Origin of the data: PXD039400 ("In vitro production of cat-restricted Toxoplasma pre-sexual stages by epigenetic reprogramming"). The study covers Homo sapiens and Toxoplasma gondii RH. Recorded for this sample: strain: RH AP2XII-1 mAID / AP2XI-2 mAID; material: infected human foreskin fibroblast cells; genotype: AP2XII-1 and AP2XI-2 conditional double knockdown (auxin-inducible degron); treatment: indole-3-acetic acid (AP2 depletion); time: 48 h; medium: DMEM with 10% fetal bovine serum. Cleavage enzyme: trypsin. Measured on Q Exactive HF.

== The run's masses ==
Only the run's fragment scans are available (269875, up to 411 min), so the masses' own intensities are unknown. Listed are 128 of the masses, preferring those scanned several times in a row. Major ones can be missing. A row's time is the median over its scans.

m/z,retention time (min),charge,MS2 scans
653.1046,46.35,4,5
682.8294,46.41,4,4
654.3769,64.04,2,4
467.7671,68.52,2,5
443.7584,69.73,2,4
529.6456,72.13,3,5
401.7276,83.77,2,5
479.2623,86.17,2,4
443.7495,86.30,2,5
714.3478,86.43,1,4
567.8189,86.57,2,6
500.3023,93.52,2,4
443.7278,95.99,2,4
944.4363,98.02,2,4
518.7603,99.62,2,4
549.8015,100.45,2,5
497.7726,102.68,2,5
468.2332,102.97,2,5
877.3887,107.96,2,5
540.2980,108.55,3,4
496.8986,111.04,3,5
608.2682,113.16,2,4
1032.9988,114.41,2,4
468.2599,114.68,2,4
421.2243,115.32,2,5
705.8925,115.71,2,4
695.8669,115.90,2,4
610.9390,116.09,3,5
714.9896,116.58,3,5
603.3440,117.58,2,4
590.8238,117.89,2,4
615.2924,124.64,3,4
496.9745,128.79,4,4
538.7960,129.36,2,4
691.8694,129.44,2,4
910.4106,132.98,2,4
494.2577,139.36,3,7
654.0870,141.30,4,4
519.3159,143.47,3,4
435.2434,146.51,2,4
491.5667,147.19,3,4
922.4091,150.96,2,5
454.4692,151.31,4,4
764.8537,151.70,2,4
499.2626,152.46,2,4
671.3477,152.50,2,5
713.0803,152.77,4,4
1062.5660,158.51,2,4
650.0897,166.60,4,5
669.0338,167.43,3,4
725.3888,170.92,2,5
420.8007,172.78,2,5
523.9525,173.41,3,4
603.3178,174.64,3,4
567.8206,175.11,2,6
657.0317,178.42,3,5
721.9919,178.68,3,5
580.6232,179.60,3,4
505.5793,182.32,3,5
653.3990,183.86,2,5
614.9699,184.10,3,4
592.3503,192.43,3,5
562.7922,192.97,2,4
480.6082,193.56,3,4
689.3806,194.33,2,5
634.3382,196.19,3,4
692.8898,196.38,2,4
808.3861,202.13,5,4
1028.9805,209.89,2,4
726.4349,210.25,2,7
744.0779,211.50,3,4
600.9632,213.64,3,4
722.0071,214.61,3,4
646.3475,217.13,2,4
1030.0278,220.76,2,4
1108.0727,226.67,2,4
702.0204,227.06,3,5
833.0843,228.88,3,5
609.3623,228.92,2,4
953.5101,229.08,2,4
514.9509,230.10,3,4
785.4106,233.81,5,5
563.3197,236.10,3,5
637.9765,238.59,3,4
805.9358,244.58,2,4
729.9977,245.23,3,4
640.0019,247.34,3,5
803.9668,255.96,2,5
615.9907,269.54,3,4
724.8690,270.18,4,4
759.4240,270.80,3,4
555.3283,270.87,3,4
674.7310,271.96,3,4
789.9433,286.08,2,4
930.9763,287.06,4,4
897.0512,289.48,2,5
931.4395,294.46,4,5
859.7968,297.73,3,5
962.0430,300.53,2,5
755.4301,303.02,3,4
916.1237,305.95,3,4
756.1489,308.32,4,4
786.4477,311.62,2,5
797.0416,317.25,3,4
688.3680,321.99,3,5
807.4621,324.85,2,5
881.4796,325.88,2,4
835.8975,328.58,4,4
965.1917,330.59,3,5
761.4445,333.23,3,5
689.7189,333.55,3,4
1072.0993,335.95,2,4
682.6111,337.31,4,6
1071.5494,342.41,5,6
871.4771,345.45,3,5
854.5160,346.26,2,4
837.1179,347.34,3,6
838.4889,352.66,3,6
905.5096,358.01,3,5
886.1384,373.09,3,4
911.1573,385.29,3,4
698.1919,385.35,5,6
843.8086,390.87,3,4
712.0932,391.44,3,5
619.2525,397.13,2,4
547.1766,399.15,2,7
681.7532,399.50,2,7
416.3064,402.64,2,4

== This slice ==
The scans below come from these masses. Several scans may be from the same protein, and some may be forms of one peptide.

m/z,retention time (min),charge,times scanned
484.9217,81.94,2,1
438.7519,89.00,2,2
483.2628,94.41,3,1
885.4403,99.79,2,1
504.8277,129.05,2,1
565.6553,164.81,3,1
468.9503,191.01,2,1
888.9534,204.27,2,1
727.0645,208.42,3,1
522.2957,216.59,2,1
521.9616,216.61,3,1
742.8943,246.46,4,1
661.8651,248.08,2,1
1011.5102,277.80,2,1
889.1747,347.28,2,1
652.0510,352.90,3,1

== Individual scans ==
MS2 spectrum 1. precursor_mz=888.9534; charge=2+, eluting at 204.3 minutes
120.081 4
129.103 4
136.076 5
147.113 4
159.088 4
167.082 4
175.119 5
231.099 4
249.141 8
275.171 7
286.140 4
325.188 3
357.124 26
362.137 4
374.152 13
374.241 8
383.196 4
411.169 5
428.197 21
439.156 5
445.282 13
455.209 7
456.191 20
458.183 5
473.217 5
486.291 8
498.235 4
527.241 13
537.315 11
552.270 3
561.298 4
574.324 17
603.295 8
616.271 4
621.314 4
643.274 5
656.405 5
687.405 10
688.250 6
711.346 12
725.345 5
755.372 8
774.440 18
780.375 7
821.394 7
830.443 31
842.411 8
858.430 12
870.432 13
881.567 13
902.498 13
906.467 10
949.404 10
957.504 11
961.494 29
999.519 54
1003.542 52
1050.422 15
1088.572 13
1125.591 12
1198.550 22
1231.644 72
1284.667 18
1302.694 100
Interpretation: QMNVADLTQSLEAVGAK with an M+2 precursor
Confidence: confident
From: VOC domain-containing protein (TGRH88_034390, A0A7J6K5H0, Toxoplasma gondii)
Assignments:
* 1302.694 = y13
* 1231.644 = y12
* 1003.542 = y10
* 357.124 = b3-NH3
* 456.191 = b4-NH3
* 774.440 = y8
* 1284.667 = y13-H2O
* 574.324 = y6
* 374.152 = b3
* 445.282 = y5
* 902.498 = y9
* 687.405 = y7
* 374.241 = y4
* 455.209 = b4-H2O
* 275.171 = y3
* 473.217 = b4
* 147.113 = y1
* 286.140 = VAD internal
* 129.103 = y1-H2O

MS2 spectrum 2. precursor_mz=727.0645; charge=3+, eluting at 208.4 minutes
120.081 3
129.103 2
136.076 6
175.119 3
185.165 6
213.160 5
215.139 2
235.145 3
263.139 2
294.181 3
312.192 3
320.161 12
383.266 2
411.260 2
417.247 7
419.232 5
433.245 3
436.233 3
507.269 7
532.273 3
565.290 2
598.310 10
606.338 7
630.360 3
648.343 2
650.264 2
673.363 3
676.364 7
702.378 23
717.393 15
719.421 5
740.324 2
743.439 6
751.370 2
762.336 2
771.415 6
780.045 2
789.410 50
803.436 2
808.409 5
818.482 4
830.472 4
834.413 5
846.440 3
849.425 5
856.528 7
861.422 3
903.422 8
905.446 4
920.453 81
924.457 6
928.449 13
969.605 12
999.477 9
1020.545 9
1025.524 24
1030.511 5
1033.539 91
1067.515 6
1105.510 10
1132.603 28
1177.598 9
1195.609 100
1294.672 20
Interpretation: VIVDFPTLVPVAHDSINASGK
Confidence: fairly confident
From: Serine esterase (DUF676) protein (BN1205_019250, V5BM00, Toxoplasma gondii)
Assignments:
* 1195.609 = y12
* 1294.672 = y13
* 928.449 = y9
* 598.310 = y12 2+
* 1177.598 = y12-H2O
* 676.364 = y7
* 185.165 = a2
* 213.160 = b2
* 312.192 = PTL internal
* 294.181 = PTL-H2O internal
* 120.081 = Imm-F
* 803.436 = y16 2+
* 411.260 = PTLV internal
* 129.103 = y1-H2O
Likely interfering peptide: GNISILLLQNGLAK [z=2] - y6 630.360, y7 743.439, y8 856.528, y9 969.605

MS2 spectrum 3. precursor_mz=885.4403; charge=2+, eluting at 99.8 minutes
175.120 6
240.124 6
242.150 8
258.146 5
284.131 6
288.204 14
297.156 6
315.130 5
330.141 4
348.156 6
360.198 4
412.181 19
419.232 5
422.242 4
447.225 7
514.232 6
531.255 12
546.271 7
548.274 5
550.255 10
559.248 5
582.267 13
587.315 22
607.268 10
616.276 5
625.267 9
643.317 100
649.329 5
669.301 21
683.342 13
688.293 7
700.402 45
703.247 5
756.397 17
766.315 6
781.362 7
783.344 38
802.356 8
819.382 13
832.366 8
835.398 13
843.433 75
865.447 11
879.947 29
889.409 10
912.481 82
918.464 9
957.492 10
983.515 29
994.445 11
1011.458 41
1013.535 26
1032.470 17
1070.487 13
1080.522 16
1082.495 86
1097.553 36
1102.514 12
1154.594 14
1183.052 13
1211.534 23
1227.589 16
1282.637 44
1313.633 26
Interpretation: LQVDSENAPDLPSDLR with an M+1 precursor
Confidence: confident
From: VOC domain-containing protein (TGRH88_034390, A0A7J6K5H0, Toxoplasma gondii)
Assignments:
* 912.481 = y8
* 700.402 = y6
* 1097.553 = y10
* 983.515 = y9
* 1313.633 = y12
* 587.315 = y5
* 412.181 = ENAP internal
* 1080.522 = y10-NH3
* 288.204 = y2
* 242.150 = b2
* 175.120 = y1
* 315.130 = ENA internal

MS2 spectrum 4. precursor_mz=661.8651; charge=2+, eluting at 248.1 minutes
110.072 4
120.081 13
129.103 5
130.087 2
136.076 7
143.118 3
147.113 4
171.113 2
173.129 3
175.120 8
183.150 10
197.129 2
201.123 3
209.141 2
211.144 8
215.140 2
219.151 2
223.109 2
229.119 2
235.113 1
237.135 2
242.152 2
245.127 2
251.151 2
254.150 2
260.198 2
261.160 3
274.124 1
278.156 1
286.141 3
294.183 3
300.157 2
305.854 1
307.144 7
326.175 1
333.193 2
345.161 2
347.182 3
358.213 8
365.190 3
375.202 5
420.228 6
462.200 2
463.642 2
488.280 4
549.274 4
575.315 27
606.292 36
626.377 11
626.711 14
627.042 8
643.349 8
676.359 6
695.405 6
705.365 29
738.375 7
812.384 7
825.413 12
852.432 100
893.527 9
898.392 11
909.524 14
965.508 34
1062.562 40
Interpretation: LFPLFVGELC(cam)K
Confidence: confident
From: VOC domain-containing protein (TGRH88_034390, A0A7J6K5H0, Toxoplasma gondii)
Assignments:
* 852.432 = y7
* 1062.562 = y9
* 606.292 = y5
* 965.508 = y8
* 705.365 = y6
* 120.081 = Imm-F
* 183.150 = PL-CO internal
* 358.213 = b3
* 643.349 = PLFVGE internal
* 211.144 = PL internal
* 307.144 = y2
* 420.228 = y3
* 129.103 = y1-H2O
* 549.274 = y4
* 147.113 = y1
* 261.160 = b2
* 286.141 = VGE internal
* 245.127 = FP internal
* 300.157 = GEL internal
* 130.087 = y1-NH3
* 274.124 = LC(cam) internal
Likely interfering peptide: HVQETTDSILSHFQSLSYSLAER [z=4] - y1 175.120, b2 237.135, y3 375.202, y4 488.280, y5 575.315, y6 738.375, y7 825.413, b8 898.392

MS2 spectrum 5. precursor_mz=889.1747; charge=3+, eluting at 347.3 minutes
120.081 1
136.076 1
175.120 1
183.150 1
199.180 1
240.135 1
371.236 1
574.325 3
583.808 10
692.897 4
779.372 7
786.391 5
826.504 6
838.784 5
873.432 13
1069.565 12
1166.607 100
Interpretation: LIASTQVISSLASLLPPVSPDQAVEK with an M+2 precursor
Confidence: tentative
From: Transmembrane protein (BN1205_032980, A0A0F7UVC8, Toxoplasma gondii), if the peptide is right
Assignments:
* 1166.607 = y11
* 873.432 = y8
* 583.808 = y11 2+
* 826.504 = b8
* 574.325 = y5
* 199.180 = a2

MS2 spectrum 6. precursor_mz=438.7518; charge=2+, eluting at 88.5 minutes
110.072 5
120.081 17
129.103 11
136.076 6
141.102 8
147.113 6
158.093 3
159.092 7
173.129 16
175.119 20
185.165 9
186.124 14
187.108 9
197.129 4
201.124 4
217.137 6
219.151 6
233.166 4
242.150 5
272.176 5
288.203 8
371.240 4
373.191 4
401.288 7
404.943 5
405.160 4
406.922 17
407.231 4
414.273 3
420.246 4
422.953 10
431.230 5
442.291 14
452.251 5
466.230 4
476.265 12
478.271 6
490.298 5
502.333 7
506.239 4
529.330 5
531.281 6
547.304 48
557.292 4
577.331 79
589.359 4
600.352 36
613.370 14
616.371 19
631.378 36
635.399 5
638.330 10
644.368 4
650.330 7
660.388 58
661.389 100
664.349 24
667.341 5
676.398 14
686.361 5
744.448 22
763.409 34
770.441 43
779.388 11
Interpretation: LWSTKGGK
Confidence: confident
From: Isoform 2 of Putative ribosome-binding factor A, mitochondrial (RBFA, Q8N0V3-2, Homo sapiens)
Assignments:
* 577.331 = y6
* 763.409 = y7
* 186.124 = y2-H2O
* 129.103 = y1-H2O
* 187.108 = y2-NH3
* 159.092 = Imm-W
* 147.113 = y1
* 490.298 = y5
* 272.176 = a2
* 371.240 = y4-H2O

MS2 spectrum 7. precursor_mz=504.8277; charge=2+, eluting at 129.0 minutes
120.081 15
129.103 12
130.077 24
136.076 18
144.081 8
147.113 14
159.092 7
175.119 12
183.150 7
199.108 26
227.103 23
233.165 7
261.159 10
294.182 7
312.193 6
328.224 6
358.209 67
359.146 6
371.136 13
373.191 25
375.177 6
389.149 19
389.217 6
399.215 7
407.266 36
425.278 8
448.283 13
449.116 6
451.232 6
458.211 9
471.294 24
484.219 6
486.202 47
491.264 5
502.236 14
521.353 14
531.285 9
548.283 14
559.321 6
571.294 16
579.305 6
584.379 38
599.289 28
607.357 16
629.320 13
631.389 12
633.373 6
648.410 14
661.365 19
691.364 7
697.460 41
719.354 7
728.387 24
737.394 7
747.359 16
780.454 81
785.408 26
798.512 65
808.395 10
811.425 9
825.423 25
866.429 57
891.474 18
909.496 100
Interpretation: LPTIILPGGK
Confidence: confident
From: VOC domain-containing protein (TGRH88_034390, A0A7J6K5H0, Toxoplasma gondii)
Assignments:
* 358.209 = y4
* 798.512 = y8
* 697.460 = y7
* 584.379 = y6
* 407.266 = b4-H2O
* 471.294 = y5
* 147.113 = y1
* 448.283 = y9 2+
* 129.103 = y1-H2O
* 261.159 = y3
* 425.278 = b4
* 294.182 = b3-H2O
* 183.150 = a2
* 328.224 = TII internal
* 312.193 = b3

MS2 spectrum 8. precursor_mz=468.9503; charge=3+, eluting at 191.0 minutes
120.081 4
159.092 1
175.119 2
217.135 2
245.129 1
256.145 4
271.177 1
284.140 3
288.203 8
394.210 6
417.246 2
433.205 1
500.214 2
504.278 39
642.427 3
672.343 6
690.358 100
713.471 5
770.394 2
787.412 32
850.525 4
Interpretation: ALQELHALLQLR
Confidence: fairly confident
From: VOC domain-containing protein (TGRH88_034390, A0A7J6K5H0, Toxoplasma gondii)
Assignments:
* 288.203 = y2
* 713.471 = y6
* 850.525 = y7
* 642.427 = y5
* 175.119 = y1
* 271.177 = y2-NH3

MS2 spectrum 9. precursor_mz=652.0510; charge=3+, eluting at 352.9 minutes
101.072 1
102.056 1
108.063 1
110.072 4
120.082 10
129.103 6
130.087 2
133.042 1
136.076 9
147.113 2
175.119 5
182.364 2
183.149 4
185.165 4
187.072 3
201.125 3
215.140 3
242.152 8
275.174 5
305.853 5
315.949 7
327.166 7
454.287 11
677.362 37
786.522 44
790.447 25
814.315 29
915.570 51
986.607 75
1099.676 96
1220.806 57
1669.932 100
Interpretation: GESVQGALILAELLSAVKR
Confidence: fairly confident
From: Transmembrane protein 87A (TMEM87A, Q8NBN3, Homo sapiens)
Assignments:
* 1099.676 = y10
* 986.607 = y9
* 915.570 = y8
* 786.522 = y7
* 242.152 = GAL internal
* 175.119 = y1
* 187.072 = b2
* 201.125 = LS internal
* 102.056 = Imm-E
* 101.072 = Imm-Q

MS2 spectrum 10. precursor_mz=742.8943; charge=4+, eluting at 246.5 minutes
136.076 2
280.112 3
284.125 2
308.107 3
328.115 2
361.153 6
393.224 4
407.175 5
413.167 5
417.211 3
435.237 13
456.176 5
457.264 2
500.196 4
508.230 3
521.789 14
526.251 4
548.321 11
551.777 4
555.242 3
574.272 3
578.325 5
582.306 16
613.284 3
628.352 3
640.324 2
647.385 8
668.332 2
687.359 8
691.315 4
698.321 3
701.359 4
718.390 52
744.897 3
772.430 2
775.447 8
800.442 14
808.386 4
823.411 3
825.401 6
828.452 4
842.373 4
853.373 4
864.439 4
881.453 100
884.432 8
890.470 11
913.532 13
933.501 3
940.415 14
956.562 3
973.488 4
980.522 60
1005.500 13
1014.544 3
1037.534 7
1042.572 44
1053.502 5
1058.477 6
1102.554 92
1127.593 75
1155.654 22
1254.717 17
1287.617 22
Interpretation: GLHHELLLEIVSPDAEIPDDQVIPYR
Confidence: confident
From: VOC domain-containing protein (TGRH88_034390, A0A7J6K5H0, Toxoplasma gondii)
Assignments:
* 1102.554 = y9
* 1042.572 = b9
* 1155.654 = b10
* 1254.717 = b11
* 800.442 = b7
* 521.789 = b9 2+
* 1005.500 = y8
* 435.237 = y3
* 913.532 = b8
* 548.321 = y4
* 890.470 = y7
* 647.385 = y5
* 775.447 = y6
* 687.359 = b6
* 413.167 = PDAE internal
* 578.325 = b10 2+
* 456.176 = PDDQ internal
* 551.777 = y9 2+
* 526.251 = PDAEI internal
* 555.242 = PDDQV internal
* 574.272 = b5
* 328.115 = PDD internal
* 136.076 = Imm-Y
* 284.125 = PDA internal
* 457.264 = b8 2+

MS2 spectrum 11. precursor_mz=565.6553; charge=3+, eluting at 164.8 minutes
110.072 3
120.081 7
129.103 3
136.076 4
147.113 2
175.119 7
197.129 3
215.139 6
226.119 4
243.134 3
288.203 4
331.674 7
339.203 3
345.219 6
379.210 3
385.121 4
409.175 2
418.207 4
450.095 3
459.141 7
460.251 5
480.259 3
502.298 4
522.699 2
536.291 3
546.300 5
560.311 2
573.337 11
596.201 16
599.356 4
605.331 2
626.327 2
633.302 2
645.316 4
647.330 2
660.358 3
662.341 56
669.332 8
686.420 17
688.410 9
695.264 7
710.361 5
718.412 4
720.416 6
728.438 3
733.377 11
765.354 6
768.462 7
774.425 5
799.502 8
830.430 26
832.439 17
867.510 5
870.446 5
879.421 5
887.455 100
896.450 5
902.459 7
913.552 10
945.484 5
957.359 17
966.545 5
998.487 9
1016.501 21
Interpretation: EAKPQNDLLLLDAVR
Confidence: fairly confident
From: VOC domain-containing protein (TGRH88_034390, A0A7J6K5H0, Toxoplasma gondii)
Assignments:
* 686.420 = y6
* 573.337 = y5
* 799.502 = y7
* 175.119 = y1
* 765.354 = b7-H2O
* 345.219 = y3
* 460.251 = y4
* 896.450 = b8
* 879.421 = b8-NH3
* 536.291 = b5-H2O

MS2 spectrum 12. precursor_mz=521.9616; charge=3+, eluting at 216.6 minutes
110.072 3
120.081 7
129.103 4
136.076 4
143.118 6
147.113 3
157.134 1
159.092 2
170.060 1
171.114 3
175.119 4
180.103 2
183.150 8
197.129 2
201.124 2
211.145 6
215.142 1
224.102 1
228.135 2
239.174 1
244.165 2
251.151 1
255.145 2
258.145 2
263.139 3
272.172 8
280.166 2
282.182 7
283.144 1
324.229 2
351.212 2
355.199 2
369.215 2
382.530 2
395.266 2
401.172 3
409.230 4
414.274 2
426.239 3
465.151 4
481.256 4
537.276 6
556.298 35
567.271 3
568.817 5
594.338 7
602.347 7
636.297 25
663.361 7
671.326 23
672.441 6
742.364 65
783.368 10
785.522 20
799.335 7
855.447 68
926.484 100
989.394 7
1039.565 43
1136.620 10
Interpretation: GLLGSPLALADFHPR
Confidence: confident
From: VOC domain-containing protein (TGRH88_034390, A0A7J6K5H0, Toxoplasma gondii)
Assignments:
* 926.484 = y8
* 855.447 = y7
* 742.364 = y6
* 1039.565 = y9
* 556.298 = y4
* 671.326 = y5
* 1136.620 = y10
* 183.150 = PL-CO internal
* 272.172 = y2
* 120.081 = Imm-F
* 282.182 = PLA internal
* 143.118 = a2
* 211.145 = PL internal
* 568.817 = y10 2+
* 175.119 = y1
* 409.230 = y3
* 110.072 = Imm-H
* 171.114 = b2
* 395.266 = PLAL internal
* 369.215 = SPLA internal
* 255.145 = y2-NH3
* 355.199 = LGSP internal
* 258.145 = LGS internal

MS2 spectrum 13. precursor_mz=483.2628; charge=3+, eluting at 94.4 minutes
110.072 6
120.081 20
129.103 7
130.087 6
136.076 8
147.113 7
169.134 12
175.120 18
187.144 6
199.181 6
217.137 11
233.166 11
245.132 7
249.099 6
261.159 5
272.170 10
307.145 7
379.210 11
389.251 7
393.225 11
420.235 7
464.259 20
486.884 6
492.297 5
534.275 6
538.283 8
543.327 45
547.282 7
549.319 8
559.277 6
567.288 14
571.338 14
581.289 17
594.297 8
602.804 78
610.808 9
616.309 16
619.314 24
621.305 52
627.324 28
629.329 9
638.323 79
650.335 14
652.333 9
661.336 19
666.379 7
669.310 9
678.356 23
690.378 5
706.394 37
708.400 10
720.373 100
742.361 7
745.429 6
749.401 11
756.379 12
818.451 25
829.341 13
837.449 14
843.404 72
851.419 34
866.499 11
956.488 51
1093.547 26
Interpretation: ILQHLSEYAFAR
Confidence: confident
From: VOC domain-containing protein (TGRH88_034390, A0A7J6K5H0, Toxoplasma gondii)
Assignments:
* 843.404 = y7
* 956.488 = y8
* 627.324 = y5
* 1093.547 = y9
* 464.259 = y4
* 120.081 = Imm-F
* 175.120 = y1
* 756.379 = y6
* 379.210 = LQH internal
* 393.225 = y3
* 136.076 = Imm-Y
* 547.282 = y9 2+
* 199.181 = a2
* 110.072 = Imm-H
* 492.297 = b4
Likely interfering peptide: LMVSMLDR [z=2] - b2 245.132, y4 534.275, y5 621.305, y6 720.373, y7 851.419

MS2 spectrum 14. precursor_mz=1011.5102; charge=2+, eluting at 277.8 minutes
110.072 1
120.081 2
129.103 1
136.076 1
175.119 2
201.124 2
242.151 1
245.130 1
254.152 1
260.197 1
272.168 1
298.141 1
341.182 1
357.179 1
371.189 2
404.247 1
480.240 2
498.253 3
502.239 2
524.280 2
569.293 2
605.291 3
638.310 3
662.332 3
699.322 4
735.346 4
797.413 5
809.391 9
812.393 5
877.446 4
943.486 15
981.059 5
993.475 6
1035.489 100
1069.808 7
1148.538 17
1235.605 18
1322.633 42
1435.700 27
Interpretation: ASLDSLLSSLPEFGGSASQR
Confidence: fairly confident
From: VOC domain-containing protein (TGRH88_034390, A0A7J6K5H0, Toxoplasma gondii)
Assignments:
* 1035.489 = y10
* 1322.633 = y13
* 1235.605 = y12
* 809.391 = y8
* 662.332 = y7
* 569.293 = b6-H2O
* 120.081 = Imm-F
* 201.124 = SL internal
* 175.119 = y1
* 254.152 = b3-H2O

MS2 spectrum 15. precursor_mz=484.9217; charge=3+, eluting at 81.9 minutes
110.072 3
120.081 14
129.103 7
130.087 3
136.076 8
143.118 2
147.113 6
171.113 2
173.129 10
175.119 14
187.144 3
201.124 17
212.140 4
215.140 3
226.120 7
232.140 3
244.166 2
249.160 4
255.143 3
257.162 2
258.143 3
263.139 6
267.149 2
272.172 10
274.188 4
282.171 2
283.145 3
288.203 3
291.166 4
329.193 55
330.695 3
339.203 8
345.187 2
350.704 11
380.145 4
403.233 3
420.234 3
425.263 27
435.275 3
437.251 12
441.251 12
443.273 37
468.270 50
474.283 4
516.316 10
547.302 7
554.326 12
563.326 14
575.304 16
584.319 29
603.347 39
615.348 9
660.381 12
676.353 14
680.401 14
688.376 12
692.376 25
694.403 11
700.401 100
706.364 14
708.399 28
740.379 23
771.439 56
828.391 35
Interpretation: KSPQLAEDFYVR
Confidence: confident
From: VOC domain-containing protein (TGRH88_034390, A0A7J6K5H0, Toxoplasma gondii)
Assignments:
* 828.391 = y6
* 584.319 = y4
* 120.081 = Imm-F
* 175.119 = y1
* 554.326 = b5
* 441.251 = b4
* 437.251 = y3
* 136.076 = Imm-Y
* 274.188 = y2
* 257.162 = y2-NH3

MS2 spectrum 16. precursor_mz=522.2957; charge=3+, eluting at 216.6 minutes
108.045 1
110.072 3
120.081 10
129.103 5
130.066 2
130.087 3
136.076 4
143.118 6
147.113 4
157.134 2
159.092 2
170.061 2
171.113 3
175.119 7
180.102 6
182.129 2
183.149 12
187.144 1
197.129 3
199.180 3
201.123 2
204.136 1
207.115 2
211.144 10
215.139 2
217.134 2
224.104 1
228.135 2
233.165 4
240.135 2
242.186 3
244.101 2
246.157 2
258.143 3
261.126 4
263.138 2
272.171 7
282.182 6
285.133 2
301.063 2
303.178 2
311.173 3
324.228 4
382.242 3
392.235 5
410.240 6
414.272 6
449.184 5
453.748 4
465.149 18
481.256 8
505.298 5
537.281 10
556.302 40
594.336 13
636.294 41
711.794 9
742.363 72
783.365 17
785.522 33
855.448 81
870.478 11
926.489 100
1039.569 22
Interpretation: GLLGSPLALADFHPR with an M+1 precursor
Confidence: confident
From: VOC domain-containing protein (TGRH88_034390, A0A7J6K5H0, Toxoplasma gondii)
Assignments:
* 926.489 = y8
* 855.448 = y7
* 742.363 = y6
* 556.302 = y4
* 1039.569 = y9
* 183.149 = PL-CO internal
* 211.144 = PL internal
* 120.081 = Imm-F
* 175.119 = y1
* 272.171 = y2
* 143.118 = a2
* 410.240 = b5-H2O
* 282.182 = PLA internal
* 110.072 = Imm-H
* 258.143 = LGS internal
* 171.113 = b2
* 240.135 = LGS-H2O internal
* 285.133 = FH internal

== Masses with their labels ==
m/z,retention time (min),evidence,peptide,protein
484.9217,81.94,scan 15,KSPQLAEDFYVR,VOC domain-containing protein (A0A7J6K5H0)
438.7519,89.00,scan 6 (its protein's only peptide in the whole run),LWSTKGGK,RBFA (rests on one peptide)
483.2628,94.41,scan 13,ILQHLSEYAFAR,VOC domain-containing protein (A0A7J6K5H0)
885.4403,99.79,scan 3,LQVDSENAPDLPSDLR with an M+1 precursor,VOC domain-containing protein (A0A7J6K5H0)
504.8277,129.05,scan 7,LPTIILPGGK,VOC domain-containing protein (A0A7J6K5H0)
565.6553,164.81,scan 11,EAKPQNDLLLLDAVR,VOC domain-containing protein (A0A7J6K5H0)
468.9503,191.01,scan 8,ALQELHALLQLR,VOC domain-containing protein (A0A7J6K5H0)
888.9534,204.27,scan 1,QMNVADLTQSLEAVGAK with an M+2 precursor,VOC domain-containing protein (A0A7J6K5H0)
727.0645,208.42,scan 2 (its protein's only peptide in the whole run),VIVDFPTLVPVAHDSINASGK,Serine esterase (DUF676) protein (V5BM00) (rests on one peptide)
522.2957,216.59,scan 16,GLLGSPLALADFHPR with an M+1 precursor,VOC domain-containing protein (A0A7J6K5H0)
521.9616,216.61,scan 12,GLLGSPLALADFHPR,VOC domain-containing protein (A0A7J6K5H0)
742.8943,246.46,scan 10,GLHHELLLEIVSPDAEIPDDQVIPYR,VOC domain-containing protein (A0A7J6K5H0)
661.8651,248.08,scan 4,LFPLFVGELC(cam)K,VOC domain-containing protein (A0A7J6K5H0)
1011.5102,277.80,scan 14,ASLDSLLSSLPEFGGSASQR,VOC domain-containing protein (A0A7J6K5H0)
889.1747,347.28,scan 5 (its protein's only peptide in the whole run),LIASTQVISSLASLLPPVSPDQAVEK with an M+2 precursor (uncertain),"Transmembrane protein (A0A0F7UVC8), if the peptide is right (rests on one peptide)"
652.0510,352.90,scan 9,GESVQGALILAELLSAVKR,TMEM87A

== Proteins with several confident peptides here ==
- Scans 1, 3, 4, 7, 8, 10, 11, 12, 13, 14, 15 and 16: 11 peptides of VOC domain-containing protein (TGRH88_034390, A0A7J6K5H0, Toxoplasma gondii). These scans cover residues 1471-1497, 1963-1978, 3053-3072, 3177-3191, 3363-3373, 4261-4270, 4325-4336, 4535-4560, 4616-4627 and 4763-4779 of its 4815 residues.